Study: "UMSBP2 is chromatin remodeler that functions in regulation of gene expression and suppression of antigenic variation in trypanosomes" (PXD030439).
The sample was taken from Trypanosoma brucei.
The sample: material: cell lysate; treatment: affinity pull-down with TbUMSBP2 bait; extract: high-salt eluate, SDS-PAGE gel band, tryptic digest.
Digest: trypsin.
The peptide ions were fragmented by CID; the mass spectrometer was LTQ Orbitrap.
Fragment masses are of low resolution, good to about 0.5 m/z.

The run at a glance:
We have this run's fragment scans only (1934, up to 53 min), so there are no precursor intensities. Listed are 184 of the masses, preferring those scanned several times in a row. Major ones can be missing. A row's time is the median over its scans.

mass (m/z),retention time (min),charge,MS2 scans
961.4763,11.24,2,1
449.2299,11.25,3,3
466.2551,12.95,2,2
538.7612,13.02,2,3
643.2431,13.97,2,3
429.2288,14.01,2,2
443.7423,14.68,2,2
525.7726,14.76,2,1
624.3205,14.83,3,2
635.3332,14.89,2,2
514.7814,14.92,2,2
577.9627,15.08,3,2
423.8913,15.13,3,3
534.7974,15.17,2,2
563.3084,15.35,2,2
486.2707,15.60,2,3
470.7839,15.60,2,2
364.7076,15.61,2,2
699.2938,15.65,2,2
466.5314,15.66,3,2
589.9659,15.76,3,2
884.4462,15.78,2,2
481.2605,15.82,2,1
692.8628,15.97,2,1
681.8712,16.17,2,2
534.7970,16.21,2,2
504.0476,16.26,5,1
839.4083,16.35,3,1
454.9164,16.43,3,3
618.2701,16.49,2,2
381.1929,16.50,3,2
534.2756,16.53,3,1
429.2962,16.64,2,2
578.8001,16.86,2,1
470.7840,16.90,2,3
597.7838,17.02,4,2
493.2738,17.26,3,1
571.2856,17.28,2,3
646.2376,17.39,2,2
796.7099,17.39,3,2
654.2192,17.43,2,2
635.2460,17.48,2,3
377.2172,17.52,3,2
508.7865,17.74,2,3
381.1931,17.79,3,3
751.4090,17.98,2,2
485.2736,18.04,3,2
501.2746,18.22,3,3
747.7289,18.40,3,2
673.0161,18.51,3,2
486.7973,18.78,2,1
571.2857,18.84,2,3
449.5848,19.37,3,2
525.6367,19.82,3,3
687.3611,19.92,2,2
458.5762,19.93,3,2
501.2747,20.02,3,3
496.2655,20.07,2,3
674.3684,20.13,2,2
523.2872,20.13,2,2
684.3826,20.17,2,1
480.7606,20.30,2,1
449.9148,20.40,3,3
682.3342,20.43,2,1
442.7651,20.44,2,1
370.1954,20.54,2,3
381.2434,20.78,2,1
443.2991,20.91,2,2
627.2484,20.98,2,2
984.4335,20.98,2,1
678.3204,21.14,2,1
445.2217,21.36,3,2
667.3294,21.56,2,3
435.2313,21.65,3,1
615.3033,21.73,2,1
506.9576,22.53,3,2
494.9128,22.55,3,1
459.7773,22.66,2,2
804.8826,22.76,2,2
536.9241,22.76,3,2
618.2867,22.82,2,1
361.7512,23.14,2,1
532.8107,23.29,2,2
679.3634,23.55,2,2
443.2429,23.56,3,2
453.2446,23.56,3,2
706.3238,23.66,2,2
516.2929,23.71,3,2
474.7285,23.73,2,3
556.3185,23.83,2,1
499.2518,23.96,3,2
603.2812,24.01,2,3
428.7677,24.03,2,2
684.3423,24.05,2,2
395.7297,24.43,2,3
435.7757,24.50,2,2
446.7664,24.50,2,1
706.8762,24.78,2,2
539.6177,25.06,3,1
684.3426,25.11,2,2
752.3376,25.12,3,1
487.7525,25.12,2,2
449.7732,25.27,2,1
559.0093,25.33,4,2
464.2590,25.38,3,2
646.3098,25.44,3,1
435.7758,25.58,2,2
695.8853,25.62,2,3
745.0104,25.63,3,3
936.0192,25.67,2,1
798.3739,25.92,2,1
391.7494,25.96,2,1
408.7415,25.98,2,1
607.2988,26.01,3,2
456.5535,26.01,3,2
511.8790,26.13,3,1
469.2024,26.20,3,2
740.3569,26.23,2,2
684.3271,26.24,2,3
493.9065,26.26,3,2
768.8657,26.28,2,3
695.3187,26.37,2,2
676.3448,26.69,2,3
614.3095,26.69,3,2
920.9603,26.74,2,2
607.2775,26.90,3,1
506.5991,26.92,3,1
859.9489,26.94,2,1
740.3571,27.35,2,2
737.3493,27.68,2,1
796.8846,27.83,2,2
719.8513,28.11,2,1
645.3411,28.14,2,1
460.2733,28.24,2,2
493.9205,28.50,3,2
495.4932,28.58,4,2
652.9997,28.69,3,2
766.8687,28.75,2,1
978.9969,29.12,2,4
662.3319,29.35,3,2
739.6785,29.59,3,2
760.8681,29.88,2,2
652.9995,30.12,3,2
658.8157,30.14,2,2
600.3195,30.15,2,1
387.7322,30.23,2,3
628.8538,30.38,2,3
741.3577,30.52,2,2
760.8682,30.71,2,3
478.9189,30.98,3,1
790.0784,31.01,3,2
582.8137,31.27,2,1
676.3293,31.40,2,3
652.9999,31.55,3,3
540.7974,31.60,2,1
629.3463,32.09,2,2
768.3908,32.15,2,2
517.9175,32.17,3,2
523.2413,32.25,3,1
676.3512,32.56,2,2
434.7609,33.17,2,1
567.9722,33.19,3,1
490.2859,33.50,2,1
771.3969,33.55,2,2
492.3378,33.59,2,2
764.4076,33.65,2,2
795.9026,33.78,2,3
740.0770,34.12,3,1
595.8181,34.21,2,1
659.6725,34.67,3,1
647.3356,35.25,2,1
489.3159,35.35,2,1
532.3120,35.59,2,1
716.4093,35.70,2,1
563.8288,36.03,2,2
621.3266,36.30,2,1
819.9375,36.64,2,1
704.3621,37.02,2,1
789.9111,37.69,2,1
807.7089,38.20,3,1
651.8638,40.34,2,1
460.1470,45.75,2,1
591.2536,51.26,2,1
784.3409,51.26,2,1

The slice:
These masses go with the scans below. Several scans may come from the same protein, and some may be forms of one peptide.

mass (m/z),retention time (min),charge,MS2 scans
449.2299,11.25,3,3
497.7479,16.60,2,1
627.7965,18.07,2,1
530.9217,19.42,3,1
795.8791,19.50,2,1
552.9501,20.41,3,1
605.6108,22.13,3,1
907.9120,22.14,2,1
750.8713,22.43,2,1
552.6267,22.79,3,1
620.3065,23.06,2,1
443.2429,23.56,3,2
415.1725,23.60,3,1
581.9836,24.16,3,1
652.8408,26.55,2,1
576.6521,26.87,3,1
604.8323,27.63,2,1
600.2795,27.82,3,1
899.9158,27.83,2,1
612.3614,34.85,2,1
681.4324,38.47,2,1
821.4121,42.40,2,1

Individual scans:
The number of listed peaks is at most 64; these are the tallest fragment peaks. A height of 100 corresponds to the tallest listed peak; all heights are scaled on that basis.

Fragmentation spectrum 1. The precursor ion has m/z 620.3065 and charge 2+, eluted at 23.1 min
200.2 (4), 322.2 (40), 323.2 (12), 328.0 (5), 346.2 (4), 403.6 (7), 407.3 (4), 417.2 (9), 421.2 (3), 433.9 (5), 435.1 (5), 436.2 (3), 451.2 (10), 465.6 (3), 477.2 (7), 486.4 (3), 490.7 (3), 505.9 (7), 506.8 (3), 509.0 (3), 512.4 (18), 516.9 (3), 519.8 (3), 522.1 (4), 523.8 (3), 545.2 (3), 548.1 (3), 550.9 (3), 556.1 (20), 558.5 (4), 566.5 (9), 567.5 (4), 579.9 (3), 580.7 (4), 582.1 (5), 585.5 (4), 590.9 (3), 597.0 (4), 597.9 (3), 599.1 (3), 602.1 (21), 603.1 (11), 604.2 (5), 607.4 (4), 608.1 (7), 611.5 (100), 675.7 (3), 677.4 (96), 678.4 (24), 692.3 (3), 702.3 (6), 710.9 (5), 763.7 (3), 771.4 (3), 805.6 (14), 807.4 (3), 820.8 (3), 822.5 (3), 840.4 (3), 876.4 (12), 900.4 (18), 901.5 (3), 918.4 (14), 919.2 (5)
Proposed peptides:
  ESFAKPEEFR - 99%
From: Eukaryotic translation initiation factor 3 subunit 8, putative (Tb10.6k15.2220, Q38AD5)
Fragment ions:
322.2 y2
346.2 b3-H2O
417.2 b4-H2O
451.2 y3
512.4 y8^2
545.2 b5-H2O
556.1 y9^2
611.5 parent-H2O^2
677.4 y5
678.4 y5+i
771.4 b7-H2O
805.6 y6
876.4 y7
900.4 b8-H2O
918.4 b8
919.2 b8+i

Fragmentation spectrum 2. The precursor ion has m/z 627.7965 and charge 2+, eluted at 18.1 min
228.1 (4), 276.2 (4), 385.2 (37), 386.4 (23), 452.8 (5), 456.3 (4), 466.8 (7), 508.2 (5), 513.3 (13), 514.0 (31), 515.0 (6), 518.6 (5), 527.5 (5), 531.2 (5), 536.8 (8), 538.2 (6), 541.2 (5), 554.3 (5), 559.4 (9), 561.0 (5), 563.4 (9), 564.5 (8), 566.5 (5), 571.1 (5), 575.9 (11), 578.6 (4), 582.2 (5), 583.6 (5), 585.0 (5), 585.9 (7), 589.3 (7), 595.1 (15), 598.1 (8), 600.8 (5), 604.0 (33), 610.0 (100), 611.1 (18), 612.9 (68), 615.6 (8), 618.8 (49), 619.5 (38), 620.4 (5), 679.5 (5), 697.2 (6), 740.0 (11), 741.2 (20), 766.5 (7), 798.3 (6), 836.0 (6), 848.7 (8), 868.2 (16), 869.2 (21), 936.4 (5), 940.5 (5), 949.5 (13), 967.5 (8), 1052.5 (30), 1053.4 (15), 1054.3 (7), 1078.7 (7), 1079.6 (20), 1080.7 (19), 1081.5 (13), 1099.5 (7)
Proposed peptides: unknown

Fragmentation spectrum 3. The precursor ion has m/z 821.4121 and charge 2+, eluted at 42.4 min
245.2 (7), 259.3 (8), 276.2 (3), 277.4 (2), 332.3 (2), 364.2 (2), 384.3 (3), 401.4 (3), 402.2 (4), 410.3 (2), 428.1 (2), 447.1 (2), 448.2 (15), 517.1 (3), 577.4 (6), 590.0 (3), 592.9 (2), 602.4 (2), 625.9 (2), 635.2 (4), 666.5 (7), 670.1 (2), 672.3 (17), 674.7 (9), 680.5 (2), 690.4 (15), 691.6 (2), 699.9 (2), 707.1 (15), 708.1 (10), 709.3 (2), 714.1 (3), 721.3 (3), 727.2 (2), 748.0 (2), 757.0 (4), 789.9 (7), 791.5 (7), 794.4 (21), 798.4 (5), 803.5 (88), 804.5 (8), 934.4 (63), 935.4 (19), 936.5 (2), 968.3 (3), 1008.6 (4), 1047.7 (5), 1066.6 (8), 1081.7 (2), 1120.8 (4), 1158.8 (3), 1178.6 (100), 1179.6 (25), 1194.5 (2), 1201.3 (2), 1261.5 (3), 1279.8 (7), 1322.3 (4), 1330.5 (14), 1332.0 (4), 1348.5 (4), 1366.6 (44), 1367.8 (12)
Proposed peptides:
  FQSTPFPFLEC(cam)LR - 99%
From: Eukaryotic translation initiation factor 3 subunit 8, putative (Tb10.6k15.2220, Q38AD5)
Fragment ions:
259.3 b2-NH3
276.2 b2
448.2 y3
577.4 y4
590.0 y9^2
672.3 y5-H2O
674.7 y11-H2O^2
690.4 y5
691.6 y5+i
934.4 y7
1047.7 b9-H2O
1178.6 y9
1179.6 y9+i
1194.5 b10
1261.5 y10-H2O
1279.8 y10
1366.6 y11
1367.8 y11+i

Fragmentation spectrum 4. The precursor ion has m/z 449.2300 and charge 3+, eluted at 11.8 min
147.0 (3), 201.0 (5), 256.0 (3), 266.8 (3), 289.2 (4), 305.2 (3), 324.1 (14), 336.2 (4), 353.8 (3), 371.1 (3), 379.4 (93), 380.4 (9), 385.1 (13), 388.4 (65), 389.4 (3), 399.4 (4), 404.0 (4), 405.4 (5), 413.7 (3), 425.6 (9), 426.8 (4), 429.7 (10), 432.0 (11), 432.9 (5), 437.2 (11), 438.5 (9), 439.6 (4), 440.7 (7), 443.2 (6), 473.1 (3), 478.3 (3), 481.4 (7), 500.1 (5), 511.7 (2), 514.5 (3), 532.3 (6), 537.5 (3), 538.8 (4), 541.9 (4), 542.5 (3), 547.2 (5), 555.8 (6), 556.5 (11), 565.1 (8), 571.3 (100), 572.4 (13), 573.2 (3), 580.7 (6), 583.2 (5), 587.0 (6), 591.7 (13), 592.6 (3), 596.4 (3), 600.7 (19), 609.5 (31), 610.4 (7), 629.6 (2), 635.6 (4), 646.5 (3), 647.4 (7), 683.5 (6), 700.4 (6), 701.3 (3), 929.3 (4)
Proposed peptides:
  RVEADENDKAAK - 99%
From: Heat shock protein 83 (HSP83, P12861)
Fragment ions:
147.0 y1
256.0 b2
289.2 y3
324.1 y6^2
379.4 y7-H2O^2
385.1 b3
388.4 y7^2
437.2 y8-NH3^2 or y8-H2O^2
481.4 y9^2
532.3 y5
571.3 b5
572.4 b5+i
591.7 b11-H2O^2 or b11-NH3^2
600.7 b11^2
646.5 y6
700.4 b6
701.3 b6+i
929.3 b8

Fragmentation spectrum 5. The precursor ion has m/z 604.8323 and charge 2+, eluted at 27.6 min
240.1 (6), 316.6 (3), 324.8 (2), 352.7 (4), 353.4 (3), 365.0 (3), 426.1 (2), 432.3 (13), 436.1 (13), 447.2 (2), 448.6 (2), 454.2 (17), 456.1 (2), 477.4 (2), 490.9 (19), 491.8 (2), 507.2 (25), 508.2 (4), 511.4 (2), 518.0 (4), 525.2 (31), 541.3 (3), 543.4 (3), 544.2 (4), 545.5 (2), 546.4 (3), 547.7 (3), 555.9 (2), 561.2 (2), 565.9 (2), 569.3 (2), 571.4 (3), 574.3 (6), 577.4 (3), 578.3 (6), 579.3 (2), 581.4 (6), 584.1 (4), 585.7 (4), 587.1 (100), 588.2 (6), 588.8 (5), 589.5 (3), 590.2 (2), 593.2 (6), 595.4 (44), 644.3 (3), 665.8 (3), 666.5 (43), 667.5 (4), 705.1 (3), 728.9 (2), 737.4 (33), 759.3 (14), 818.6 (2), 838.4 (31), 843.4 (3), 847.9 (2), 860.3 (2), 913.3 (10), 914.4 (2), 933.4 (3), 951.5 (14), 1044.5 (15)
Proposed peptides:
  EQITAAYTALK - 99%
From: Eukaryotic translation initiation factor 3 subunit 8, putative (Tb10.6k15.2220, Q38AD5)
Fragment ions:
240.1 b2-H2O
432.3 y4
454.2 b4-H2O
543.4 b5
577.4 y5-H2O
578.3 y5-NH3
579.3 y5-NH3+i
595.4 y5
666.5 y6
667.5 y6+i
737.4 y7
759.3 b7-H2O
838.4 y8
951.5 y9
1044.5 b10-H2O

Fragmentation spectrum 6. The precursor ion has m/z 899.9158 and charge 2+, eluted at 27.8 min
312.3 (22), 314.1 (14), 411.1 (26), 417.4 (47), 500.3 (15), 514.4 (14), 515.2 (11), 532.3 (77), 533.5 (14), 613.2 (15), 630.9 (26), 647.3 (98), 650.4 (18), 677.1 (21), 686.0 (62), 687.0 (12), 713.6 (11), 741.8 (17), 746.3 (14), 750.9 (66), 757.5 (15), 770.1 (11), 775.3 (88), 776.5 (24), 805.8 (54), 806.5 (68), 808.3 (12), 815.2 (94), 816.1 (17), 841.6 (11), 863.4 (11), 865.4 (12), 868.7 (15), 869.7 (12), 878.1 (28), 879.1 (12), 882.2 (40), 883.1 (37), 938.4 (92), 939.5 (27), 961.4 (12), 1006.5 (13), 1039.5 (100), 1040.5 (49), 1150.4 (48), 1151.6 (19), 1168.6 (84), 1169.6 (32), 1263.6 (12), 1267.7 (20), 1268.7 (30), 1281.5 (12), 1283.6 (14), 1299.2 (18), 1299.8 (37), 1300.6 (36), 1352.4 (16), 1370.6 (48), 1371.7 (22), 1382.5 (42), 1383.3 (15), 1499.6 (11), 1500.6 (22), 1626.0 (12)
Proposed peptides:
  AVEEAMETYKDDIER - 99%
From: Eukaryotic translation initiation factor 3 subunit 8, putative (Tb10.6k15.2220, Q38AD5)
Fragment ions:
411.1 b4-H2O
417.4 y3
500.3 b5
532.3 y4
533.5 y4+i
613.2 b6-H2O
647.3 y5
650.4 y10^2
686.0 y11^2
775.3 y6
776.5 y6+i
815.2 y13^2
938.4 y7
939.5 y7+i
1006.5 b9-H2O
1039.5 y8
1040.5 y8+i
1168.6 y9
1169.6 y9+i
1267.7 b11
1281.5 y10-H2O
1299.8 y10
1370.6 y11
1371.7 y11+i
1382.5 b12
1499.6 y12

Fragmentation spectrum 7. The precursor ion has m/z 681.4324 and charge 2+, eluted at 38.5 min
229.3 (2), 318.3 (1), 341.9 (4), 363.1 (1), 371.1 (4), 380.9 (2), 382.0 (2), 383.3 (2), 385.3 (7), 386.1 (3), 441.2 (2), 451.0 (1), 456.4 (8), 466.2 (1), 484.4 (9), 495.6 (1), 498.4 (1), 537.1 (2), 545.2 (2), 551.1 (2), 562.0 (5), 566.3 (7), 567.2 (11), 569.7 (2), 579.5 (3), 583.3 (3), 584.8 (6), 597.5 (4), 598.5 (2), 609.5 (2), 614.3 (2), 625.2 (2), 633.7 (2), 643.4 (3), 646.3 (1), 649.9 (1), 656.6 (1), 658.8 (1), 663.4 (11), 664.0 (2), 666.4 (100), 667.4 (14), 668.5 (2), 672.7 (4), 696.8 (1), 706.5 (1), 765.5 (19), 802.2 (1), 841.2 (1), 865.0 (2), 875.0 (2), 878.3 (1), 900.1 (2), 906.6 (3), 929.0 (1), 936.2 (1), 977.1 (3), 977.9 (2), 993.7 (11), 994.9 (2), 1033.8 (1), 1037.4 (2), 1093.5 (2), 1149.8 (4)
Proposed peptides:
  IVGVDLVPIAPIR - 99%
From: Putative rRNA methyltransferase (30M24.305, Q586Q7)
Fragment ions:
385.3 y3
456.4 y4
484.4 b5
579.5 b6-H2O
597.5 b6
598.5 b6+i
666.4 y6
667.4 y6+i
765.5 y7
906.6 b9
993.7 y9
994.9 y9+i
1149.8 y11

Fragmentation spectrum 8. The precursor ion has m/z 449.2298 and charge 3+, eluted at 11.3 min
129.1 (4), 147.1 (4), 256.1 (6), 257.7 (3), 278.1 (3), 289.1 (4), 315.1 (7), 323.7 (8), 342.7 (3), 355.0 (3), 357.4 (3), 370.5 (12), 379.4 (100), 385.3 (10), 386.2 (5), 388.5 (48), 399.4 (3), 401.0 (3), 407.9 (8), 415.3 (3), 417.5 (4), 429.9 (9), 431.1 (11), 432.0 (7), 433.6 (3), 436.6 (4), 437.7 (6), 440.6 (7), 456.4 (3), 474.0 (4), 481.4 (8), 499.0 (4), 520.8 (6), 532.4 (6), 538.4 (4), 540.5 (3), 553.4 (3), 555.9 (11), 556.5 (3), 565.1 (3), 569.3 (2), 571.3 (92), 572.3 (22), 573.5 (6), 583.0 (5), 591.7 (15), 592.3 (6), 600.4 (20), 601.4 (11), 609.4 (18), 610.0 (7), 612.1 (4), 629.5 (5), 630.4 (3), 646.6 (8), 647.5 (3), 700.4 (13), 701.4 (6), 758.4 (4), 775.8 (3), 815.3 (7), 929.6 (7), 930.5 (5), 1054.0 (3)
The same precursor as scan 4. Recurring here: scan 4's b6, b8, b11^2, y1, y5, y6^2, y7^2 and y9^2.
Proposed peptides:
  RVEADENDKAAK - 99%
From: Heat shock protein 83 (HSP83, P12861)
Fragment ions:
147.1 y1
323.7 y6^2
357.4 a3
379.4 y7-H2O^2
385.3 b3
388.5 y7^2
407.9 b7^2
417.5 y4
456.4 b4
481.4 y9^2
532.4 y5
553.4 b5-H2O
555.9 b10-H2O^2
571.3 b5
572.3 b5+i
591.7 b11-H2O^2 or b11-NH3^2
600.4 b11^2
700.4 b6
701.4 b6+i
929.6 b8
930.5 b8+i

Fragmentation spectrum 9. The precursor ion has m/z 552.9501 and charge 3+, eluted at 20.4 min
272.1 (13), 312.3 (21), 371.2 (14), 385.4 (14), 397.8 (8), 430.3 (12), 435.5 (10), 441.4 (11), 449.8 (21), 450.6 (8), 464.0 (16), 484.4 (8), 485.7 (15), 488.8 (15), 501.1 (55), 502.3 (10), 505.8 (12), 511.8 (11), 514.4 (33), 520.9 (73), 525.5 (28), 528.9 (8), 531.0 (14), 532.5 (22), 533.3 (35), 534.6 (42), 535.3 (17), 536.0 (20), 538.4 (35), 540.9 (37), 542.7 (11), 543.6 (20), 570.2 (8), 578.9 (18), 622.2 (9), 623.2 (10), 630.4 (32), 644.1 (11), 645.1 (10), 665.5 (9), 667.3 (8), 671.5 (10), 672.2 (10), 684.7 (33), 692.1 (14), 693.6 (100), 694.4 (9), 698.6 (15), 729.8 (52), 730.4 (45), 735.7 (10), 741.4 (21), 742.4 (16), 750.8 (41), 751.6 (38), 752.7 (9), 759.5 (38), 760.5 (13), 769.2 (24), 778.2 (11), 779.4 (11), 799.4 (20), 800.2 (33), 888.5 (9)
Proposed peptides:
  RDVLREEEEATGPR - 99%
From: Microtubule-associated protein 2 (Tb10.v4.0052, Q4FKN8)
Fragment ions:
272.1 y2 or b2
371.2 b3
385.4 b6^2
430.3 y4
449.8 b7^2
484.4 b4
501.1 y5
514.4 b8^2
630.4 y6
693.6 y12^2 or b12^2
750.8 y13^2
759.5 y7
760.5 y7+i
888.5 y8

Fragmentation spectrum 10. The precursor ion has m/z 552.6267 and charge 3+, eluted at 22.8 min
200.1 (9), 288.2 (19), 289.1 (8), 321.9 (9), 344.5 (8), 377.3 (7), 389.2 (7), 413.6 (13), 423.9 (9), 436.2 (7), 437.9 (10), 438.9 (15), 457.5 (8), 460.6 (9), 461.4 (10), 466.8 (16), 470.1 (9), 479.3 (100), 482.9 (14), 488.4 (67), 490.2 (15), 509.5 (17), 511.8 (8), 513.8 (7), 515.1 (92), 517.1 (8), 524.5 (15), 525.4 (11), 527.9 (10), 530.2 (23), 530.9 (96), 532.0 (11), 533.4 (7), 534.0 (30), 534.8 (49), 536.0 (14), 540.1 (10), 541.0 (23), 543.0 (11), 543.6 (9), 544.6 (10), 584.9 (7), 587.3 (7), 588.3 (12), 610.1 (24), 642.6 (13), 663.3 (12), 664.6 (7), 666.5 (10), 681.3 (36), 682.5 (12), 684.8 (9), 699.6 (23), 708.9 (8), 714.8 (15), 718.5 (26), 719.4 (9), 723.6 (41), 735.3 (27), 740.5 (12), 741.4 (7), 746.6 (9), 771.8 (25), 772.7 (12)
Proposed peptides:
  LPNLKDEKGDEELR - 99%
From: Eukaryotic translation initiation factor 3 subunit 8, putative (Tb10.6k15.2220, Q38AD5)
Fragment ions:
288.2 y2
423.9 y7^2
470.1 b8^2
479.3 y8-H2O^2
488.4 y8^2
515.1 y13^3
610.1 y10^2
666.5 y11^2
681.3 b6
682.5 b6+i
684.8 b12^2
718.5 y6
719.4 y6+i
723.6 y12^2
771.8 y13^2

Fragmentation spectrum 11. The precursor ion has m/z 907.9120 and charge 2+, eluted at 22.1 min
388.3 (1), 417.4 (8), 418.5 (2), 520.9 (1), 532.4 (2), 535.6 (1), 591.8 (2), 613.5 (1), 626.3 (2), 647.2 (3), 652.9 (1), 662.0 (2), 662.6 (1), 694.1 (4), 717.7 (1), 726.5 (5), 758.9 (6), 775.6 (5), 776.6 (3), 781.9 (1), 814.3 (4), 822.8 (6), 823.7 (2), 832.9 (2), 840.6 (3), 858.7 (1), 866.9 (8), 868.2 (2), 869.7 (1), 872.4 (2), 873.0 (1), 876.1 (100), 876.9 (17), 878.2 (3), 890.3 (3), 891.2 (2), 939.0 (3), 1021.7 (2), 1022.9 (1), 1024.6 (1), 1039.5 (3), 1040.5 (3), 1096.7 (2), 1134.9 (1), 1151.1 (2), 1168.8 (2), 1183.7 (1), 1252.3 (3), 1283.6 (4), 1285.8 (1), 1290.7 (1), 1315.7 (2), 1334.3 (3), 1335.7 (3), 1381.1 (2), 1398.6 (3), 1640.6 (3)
Against scan 6, the neutral mass is about 15.99 Da heavier. The peaks in common include scan 6's y3, y4, y6 and y8. Moved by the same mass, divided by the ion's charge: that scan's b11 to 1283.6, b12 to 1398.6, y11^2 to 694.1.
Proposed peptides:
  AVEEAM(ox)ETYKDDIER - 99%
From: Eukaryotic translation initiation factor 3 subunit 8, putative (Tb10.6k15.2220, Q38AD5)
Fragment ions:
417.4 y3
418.5 y3+i
532.4 y4
694.1 y11^2
775.6 y6
776.6 y6+i
872.4 y14^2
1039.5 y8
1040.5 b9
1283.6 b11
1398.6 b12
1640.6 b14

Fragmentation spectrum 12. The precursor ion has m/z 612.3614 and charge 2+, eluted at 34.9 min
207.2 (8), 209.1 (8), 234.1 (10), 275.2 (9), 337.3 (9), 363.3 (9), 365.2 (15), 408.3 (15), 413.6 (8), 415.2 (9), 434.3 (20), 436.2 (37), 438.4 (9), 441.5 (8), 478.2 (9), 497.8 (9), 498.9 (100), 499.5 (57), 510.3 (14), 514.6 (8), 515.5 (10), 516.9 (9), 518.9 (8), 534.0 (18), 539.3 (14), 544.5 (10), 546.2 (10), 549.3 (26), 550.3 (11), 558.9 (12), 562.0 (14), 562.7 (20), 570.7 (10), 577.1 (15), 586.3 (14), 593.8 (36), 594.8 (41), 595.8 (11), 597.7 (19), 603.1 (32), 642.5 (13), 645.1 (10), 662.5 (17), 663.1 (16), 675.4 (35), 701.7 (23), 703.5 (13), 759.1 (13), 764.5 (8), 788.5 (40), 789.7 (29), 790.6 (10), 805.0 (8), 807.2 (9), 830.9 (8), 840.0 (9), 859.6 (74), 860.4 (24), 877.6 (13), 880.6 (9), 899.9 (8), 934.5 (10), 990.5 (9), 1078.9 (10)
Proposed peptides:
  GGLHALLQSLSK - 99%
From: Eukaryotic translation initiation factor 3 subunit 8, putative (Tb10.6k15.2220, Q38AD5)
Fragment ions:
234.1 y2
337.3 a4
365.2 b4
408.3 a5
434.3 y4
436.2 b5
498.9 y9^2
549.3 b6
550.3 b6+i
603.1 parent-H2O^2
662.5 b7
675.4 y6
788.5 y7
859.6 y8
860.4 y8+i
877.6 b9
990.5 b10

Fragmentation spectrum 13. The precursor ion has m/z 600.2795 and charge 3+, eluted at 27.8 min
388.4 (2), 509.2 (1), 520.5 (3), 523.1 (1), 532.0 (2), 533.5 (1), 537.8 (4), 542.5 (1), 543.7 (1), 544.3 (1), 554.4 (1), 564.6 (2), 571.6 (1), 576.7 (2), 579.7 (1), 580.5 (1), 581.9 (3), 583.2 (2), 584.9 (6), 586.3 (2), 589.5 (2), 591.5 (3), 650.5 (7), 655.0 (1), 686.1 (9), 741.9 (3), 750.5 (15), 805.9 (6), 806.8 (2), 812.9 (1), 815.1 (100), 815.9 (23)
The same neutral mass as scan 6, at another charge and at about the same time. Recurring here: scan 6's y10^2, y11^2 and y13^2.
Proposed peptides:
  AVEEAMETYKDDIER - 99%
From: Eukaryotic translation initiation factor 3 subunit 8, putative (Tb10.6k15.2220, Q38AD5)
Fragment ions:
520.5 y8^2
584.9 y9^2
650.5 y10^2
686.1 y11^2
750.5 y12^2
805.9 y13-H2O^2
815.1 y13^2

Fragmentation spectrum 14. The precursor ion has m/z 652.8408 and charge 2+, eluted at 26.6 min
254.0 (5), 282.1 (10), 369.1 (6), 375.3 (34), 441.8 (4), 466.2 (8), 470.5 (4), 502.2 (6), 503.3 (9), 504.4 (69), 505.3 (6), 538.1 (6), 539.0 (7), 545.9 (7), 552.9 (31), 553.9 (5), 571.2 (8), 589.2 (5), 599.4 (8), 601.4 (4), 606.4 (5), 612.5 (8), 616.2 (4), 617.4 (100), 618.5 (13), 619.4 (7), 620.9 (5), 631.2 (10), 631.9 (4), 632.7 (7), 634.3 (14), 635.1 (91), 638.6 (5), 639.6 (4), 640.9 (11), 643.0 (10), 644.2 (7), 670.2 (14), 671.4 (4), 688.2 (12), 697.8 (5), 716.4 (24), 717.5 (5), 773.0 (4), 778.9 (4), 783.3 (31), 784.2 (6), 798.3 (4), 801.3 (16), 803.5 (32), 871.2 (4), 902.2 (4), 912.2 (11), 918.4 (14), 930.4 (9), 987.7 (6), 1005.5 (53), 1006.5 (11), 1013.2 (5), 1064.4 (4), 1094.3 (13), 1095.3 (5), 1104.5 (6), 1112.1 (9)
Proposed peptides:
  EAVSDSVIETVR - 99%
From: Eukaryotic translation initiation factor 3 subunit 8, putative (Tb10.6k15.2220, Q38AD5)
Fragment ions:
282.1 b3-H2O
369.1 b4-H2O
375.3 y3
502.2 b5
503.3 y9^2
504.4 y4
505.3 y4+i
552.9 y10^2
571.2 b6-H2O
589.2 b6
599.4 y5-H2O
617.4 y5
618.5 y5+i
670.2 b7-H2O
671.4 b7-H2O+i
688.2 b7
716.4 y6
717.5 y6+i
783.3 b8-H2O
784.2 b8-H2O+i
801.3 b8
803.5 y7
912.2 b9-H2O
918.4 y8
930.4 b9
1005.5 y9
1006.5 y9+i
1104.5 y10

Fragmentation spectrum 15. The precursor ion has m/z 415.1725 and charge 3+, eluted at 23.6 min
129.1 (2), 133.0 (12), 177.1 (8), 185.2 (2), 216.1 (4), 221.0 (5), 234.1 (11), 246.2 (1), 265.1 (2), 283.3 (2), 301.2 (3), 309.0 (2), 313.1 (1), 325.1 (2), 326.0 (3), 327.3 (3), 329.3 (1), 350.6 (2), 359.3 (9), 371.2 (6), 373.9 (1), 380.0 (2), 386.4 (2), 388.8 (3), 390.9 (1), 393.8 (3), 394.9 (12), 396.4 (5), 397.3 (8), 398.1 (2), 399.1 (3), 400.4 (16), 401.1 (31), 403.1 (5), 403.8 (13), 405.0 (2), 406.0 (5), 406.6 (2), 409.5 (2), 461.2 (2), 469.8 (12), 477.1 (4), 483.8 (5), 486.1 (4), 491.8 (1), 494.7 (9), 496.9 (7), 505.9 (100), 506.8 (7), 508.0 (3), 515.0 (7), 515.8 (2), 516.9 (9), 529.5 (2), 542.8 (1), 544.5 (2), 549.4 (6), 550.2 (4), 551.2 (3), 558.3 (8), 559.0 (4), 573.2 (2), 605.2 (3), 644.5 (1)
Proposed peptides:
  IDM(ox)TESDDSSK - 90%
From: Uncharacterized protein (Tb10.389.0190, Q388S2)
Fragment ions:
129.1 y1-H2O
216.1 y2-H2O
234.1 y2
477.1 b4
505.9 b9^2

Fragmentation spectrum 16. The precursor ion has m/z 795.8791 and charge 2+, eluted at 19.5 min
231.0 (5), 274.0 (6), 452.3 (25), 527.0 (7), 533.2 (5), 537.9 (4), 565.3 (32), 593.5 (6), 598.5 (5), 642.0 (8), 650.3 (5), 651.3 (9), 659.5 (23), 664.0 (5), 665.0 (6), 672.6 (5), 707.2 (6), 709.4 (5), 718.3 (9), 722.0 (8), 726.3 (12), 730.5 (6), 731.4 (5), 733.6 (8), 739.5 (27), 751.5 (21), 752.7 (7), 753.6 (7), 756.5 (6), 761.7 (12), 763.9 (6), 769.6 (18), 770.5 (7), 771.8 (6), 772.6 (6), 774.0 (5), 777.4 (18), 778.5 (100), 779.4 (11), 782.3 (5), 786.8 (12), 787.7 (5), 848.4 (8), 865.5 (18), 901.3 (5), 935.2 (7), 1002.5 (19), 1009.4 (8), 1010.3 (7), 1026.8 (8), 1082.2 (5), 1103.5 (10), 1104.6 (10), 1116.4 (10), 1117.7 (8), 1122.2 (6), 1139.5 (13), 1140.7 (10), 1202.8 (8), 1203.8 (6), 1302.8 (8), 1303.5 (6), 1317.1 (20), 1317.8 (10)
Proposed peptides:
  LC(cam)NSNHNSVLYNR - 99%
From: Eukaryotic translation initiation factor 3 subunit 8, putative (Tb10.6k15.2220, Q38AD5)
Fragment ions:
274.0 b2
452.3 y3
565.3 y4
659.5 y11^2
726.3 b6
739.5 y12^2
751.5 y6
752.7 y6+i
786.8 parent-H2O^2
848.4 y7-NH3
865.5 y7
1002.5 y8
1009.4 b9-NH3
1116.4 y9
1139.5 b10
1140.7 b10+i
1317.8 y11

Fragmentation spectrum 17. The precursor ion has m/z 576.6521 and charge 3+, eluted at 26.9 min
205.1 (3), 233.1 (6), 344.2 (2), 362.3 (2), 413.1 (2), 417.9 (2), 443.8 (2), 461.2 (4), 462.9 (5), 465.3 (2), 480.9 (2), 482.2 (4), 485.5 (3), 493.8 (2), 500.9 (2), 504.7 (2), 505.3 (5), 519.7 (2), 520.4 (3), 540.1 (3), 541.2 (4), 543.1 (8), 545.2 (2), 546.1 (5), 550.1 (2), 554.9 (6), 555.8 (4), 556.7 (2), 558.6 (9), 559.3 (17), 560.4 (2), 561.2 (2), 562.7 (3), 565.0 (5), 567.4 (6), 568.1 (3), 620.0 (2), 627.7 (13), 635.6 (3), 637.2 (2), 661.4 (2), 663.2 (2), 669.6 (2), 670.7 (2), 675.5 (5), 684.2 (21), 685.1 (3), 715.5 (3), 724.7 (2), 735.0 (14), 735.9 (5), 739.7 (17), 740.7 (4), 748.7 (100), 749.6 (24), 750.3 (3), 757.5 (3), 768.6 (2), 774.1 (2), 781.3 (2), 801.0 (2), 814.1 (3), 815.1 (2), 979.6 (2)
Proposed peptides:
  TMEINTTHAIVKELK - 99%
From: Heat shock protein 83 (HSP83, P12861)
Fragment ions:
205.1 a2
233.1 b2
543.1 y14^3
627.7 y11^2
684.2 y12^2
735.0 b13^2
739.7 y13-H2O^2
748.7 y13^2
814.1 y14^2

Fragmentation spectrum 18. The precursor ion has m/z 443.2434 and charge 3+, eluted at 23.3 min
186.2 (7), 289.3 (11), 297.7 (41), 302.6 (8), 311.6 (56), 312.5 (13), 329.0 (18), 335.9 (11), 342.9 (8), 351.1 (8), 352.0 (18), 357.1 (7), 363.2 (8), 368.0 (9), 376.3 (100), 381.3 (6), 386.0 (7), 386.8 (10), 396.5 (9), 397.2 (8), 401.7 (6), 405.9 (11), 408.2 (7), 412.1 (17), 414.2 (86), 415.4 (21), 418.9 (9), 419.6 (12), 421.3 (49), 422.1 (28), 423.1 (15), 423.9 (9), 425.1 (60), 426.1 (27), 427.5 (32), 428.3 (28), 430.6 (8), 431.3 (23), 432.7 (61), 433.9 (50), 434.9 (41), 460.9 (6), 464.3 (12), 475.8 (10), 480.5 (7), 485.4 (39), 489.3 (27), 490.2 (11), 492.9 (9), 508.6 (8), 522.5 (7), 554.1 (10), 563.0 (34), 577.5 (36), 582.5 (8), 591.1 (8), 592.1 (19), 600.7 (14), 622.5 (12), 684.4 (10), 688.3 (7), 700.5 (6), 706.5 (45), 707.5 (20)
Proposed peptides:
  RQEAHEILFGK - 99%
From: Eukaryotic translation initiation factor 3 subunit 8, putative (Tb10.6k15.2220, Q38AD5)
Fragment ions:
186.2 y2-H2O
289.3 y5^2
311.6 b5^2
351.1 y3
376.3 b6^2
397.2 b3-NH3
414.2 b3
415.4 b3+i
432.7 b7^2
464.3 y4
480.5 b8-H2O^2
485.4 b4
489.3 b8^2
522.5 y9^2
563.0 b9^2
577.5 y5
582.5 b10-H2O^2
622.5 b5
706.5 y6
707.5 y6+i

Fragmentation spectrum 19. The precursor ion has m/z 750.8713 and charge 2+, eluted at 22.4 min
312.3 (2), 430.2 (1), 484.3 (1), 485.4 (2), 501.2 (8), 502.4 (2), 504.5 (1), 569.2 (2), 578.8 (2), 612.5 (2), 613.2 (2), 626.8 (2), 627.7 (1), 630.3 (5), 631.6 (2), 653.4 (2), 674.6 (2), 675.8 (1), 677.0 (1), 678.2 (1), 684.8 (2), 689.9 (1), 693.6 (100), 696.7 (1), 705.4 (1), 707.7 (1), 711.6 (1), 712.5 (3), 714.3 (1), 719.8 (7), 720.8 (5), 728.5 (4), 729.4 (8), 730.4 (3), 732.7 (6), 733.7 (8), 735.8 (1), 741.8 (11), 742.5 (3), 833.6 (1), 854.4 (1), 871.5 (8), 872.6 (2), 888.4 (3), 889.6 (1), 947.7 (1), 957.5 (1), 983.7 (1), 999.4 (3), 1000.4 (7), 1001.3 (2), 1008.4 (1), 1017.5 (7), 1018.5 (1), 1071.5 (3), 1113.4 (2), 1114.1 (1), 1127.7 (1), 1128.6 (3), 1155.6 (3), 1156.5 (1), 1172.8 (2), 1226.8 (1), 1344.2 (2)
Compared with scan 9, this peptide measures about 156.10 Da lighter. Shared peaks include scan 9's y5, y6 and y8.
Proposed peptides:
  DVLREEEEATGPR - 99%
From: Microtubule-associated protein 2 (Tb10.v4.0052, Q4FKN8)
Fragment ions:
501.2 y5
502.4 y5+i
630.3 y6
693.6 y12^2
741.8 parent-H2O^2
871.5 b7
872.6 b7+i
888.4 y8
889.6 y8+i
999.4 y9-H2O
1017.5 y9
1018.5 y9+i
1071.5 b9

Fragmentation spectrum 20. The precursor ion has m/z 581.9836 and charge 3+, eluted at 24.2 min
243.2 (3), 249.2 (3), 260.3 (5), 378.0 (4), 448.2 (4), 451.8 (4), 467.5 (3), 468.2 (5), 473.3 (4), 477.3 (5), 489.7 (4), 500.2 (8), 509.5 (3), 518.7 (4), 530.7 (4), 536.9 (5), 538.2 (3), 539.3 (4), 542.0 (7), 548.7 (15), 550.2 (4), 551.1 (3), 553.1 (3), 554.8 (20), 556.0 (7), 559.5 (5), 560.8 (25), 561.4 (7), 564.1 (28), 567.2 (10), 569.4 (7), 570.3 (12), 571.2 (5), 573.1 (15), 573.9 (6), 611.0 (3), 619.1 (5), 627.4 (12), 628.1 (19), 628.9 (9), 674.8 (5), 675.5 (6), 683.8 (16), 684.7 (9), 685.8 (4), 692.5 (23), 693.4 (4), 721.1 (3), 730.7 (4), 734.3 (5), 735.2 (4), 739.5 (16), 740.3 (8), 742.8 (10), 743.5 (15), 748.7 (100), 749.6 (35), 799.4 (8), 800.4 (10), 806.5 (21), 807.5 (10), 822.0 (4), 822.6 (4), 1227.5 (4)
Relative to scan 17, the neutral mass is about 15.99 Da heavier. Recurring here: scan 17's y11^2, y12^2 and y13^2. Moved by the same mass, divided by the ion's charge: scan 17's b2 to 249.2, b13^2 to 742.8, y14^2 to 822.0, y14^3 to 548.7.
Proposed peptides:
  TM(ox)EINTTHAIVKELK - 99%
From: Heat shock protein 83 (HSP83, P12861)
Fragment ions:
243.2 y2-NH3
249.2 b2
260.3 y2
548.7 y14^3
570.3 y10^2
627.4 y11^2
683.8 y12^2
739.5 y13-H2O^2
742.8 b13^2
748.7 y13^2
799.4 b14^2
800.4 y7
822.0 y14^2
1227.5 b11

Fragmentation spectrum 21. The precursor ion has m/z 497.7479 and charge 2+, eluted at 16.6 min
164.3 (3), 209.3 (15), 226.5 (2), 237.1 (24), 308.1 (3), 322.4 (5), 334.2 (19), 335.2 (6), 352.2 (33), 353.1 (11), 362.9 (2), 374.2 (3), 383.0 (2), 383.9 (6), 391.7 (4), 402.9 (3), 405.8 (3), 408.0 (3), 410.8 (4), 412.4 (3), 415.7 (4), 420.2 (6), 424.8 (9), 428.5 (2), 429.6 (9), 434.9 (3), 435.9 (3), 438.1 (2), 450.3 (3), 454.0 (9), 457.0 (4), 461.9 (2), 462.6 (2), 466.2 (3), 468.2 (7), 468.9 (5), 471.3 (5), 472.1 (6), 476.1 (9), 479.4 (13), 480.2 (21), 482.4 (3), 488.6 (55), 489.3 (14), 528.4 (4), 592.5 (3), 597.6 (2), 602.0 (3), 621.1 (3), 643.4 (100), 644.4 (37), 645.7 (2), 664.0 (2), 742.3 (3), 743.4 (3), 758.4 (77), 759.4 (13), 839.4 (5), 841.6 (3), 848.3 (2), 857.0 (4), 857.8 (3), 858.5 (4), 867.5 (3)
Proposed peptides:
  HVDPSHFR - 95%
From: Microtubule-associated protein 2 (Tb10.v4.0052, Q4FKN8)
Fragment ions:
209.3 a2
237.1 b2
334.2 b3-H2O
352.2 b3
353.1 b3+i
429.6 y7^2
488.6 parent-H2O^2
643.4 y5
644.4 y5+i
758.4 y6
759.4 y6+i
839.4 y7-H2O

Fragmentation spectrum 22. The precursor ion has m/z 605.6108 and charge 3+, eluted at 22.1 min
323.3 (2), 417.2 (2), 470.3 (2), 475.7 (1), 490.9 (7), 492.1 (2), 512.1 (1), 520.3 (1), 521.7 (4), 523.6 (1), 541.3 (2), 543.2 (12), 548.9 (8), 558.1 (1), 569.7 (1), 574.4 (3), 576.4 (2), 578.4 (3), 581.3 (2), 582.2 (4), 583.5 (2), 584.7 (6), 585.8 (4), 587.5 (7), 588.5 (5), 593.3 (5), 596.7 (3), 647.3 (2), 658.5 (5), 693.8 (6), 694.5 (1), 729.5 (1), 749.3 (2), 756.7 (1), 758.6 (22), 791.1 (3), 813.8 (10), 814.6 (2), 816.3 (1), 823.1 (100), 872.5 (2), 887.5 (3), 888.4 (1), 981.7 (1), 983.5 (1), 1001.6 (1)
Against scan 6, the neutral mass is about 15.99 Da heavier. Shifted by that mass, divided by the ion's charge: that scan's y10^2 to 658.5, y11^2 to 693.8, y13^2 to 823.1.
Proposed peptides:
  AVEEAM(ox)ETYKDDIER - 99%
From: Eukaryotic translation initiation factor 3 subunit 8, putative (Tb10.6k15.2220, Q38AD5)
Fragment ions:
543.2 y13-H2O^3
658.5 y10^2
693.8 y11^2
749.3 y12-H2O^2
758.6 y12^2
813.8 y13-H2O^2
823.1 y13^2

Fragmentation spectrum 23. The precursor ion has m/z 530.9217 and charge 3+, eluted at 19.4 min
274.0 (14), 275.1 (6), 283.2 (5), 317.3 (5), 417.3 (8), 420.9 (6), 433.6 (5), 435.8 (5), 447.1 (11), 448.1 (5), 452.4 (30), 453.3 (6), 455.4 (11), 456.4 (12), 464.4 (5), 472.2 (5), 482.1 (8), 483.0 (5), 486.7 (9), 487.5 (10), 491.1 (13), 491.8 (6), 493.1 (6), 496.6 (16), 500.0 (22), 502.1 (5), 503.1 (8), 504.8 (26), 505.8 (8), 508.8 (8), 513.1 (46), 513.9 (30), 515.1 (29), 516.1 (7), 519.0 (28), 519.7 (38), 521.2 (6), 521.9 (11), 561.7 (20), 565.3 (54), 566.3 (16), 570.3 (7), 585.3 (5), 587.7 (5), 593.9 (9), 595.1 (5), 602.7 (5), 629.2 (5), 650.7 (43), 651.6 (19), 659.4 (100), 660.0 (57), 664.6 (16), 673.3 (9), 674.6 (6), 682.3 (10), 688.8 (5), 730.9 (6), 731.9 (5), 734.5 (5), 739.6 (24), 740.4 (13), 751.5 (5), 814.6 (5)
Same neutral mass as scan 16, at another charge and at about the same time. Shared peaks include scan 16's b2, y3, y4, y6, y11^2 and y12^2.
Proposed peptides:
  LC(cam)NSNHNSVLYNR - 99%
From: Eukaryotic translation initiation factor 3 subunit 8, putative (Tb10.6k15.2220, Q38AD5)
Fragment ions:
274.0 b2
420.9 b7^2
452.4 y3
453.3 y3+i
455.4 b8-H2O^2
464.4 b8^2
504.8 b9-H2O^2
565.3 y4
566.3 y4+i
570.3 b10^2
659.4 y11^2
664.6 y5
739.6 y12^2
751.5 y6

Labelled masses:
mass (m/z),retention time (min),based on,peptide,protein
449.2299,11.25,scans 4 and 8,RVEADENDKAAK,HSP83
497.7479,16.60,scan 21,HVDPSHFR,Microtubule-associated protein 2 (Q4FKN8)
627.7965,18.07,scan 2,unassigned,-
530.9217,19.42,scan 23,LC(cam)NSNHNSVLYNR,"Eukaryotic translation initiation factor 3 subunit 8, putative (Q38AD5)"
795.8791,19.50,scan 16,LC(cam)NSNHNSVLYNR,"Eukaryotic translation initiation factor 3 subunit 8, putative (Q38AD5)"
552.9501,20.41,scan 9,RDVLREEEEATGPR,Microtubule-associated protein 2 (Q4FKN8)
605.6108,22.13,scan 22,AVEEAM(ox)ETYKDDIER,"Eukaryotic translation initiation factor 3 subunit 8, putative (Q38AD5)"
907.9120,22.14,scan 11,AVEEAM(ox)ETYKDDIER,"Eukaryotic translation initiation factor 3 subunit 8, putative (Q38AD5)"
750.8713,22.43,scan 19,DVLREEEEATGPR,Microtubule-associated protein 2 (Q4FKN8)
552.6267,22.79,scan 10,LPNLKDEKGDEELR,"Eukaryotic translation initiation factor 3 subunit 8, putative (Q38AD5)"
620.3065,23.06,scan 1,ESFAKPEEFR,"Eukaryotic translation initiation factor 3 subunit 8, putative (Q38AD5)"
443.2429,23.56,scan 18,RQEAHEILFGK,"Eukaryotic translation initiation factor 3 subunit 8, putative (Q38AD5)"
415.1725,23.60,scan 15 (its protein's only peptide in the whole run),IDM(ox)TESDDSSK,Uncharacterized protein (Q388S2) (rests on one peptide)
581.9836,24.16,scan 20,TM(ox)EINTTHAIVKELK,HSP83
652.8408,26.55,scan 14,EAVSDSVIETVR,"Eukaryotic translation initiation factor 3 subunit 8, putative (Q38AD5)"
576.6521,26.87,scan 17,TMEINTTHAIVKELK,HSP83
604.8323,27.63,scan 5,EQITAAYTALK,"Eukaryotic translation initiation factor 3 subunit 8, putative (Q38AD5)"
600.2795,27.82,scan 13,AVEEAMETYKDDIER,"Eukaryotic translation initiation factor 3 subunit 8, putative (Q38AD5)"
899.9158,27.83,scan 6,AVEEAMETYKDDIER,"Eukaryotic translation initiation factor 3 subunit 8, putative (Q38AD5)"
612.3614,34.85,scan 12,GGLHALLQSLSK,"Eukaryotic translation initiation factor 3 subunit 8, putative (Q38AD5)"
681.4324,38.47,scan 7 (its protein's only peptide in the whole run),IVGVDLVPIAPIR,30M24.305 (rests on one peptide)
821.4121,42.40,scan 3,FQSTPFPFLEC(cam)LR,"Eukaryotic translation initiation factor 3 subunit 8, putative (Q38AD5)"

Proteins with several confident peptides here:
- Scans 1, 3, 5, 6, 10, 11, 12, 13, 14, 16, 18, 22 and 23: 9 peptides of Eukaryotic translation initiation factor 3 subunit 8, putative (Tb10.6k15.2220, Q38AD5). These scans cover residues 98-110, 123-132, 140-154, 277-288, 347-357, 364-375, 423-435, 475-488 and 556-566 of its 740 residues.
- Scans 4, 8, 17 and 20: 2 peptides of Heat shock protein 83 (HSP83, P12861). These scans cover residues 608-622 and 624-635 of its 703 residues.
- Scans 9, 19 and 21: 3 peptides of Microtubule-associated protein 2 (Tb10.v4.0052, Q4FKN8). These scans cover residues 2223-2230 and 2627-2640 of its 4880 residues.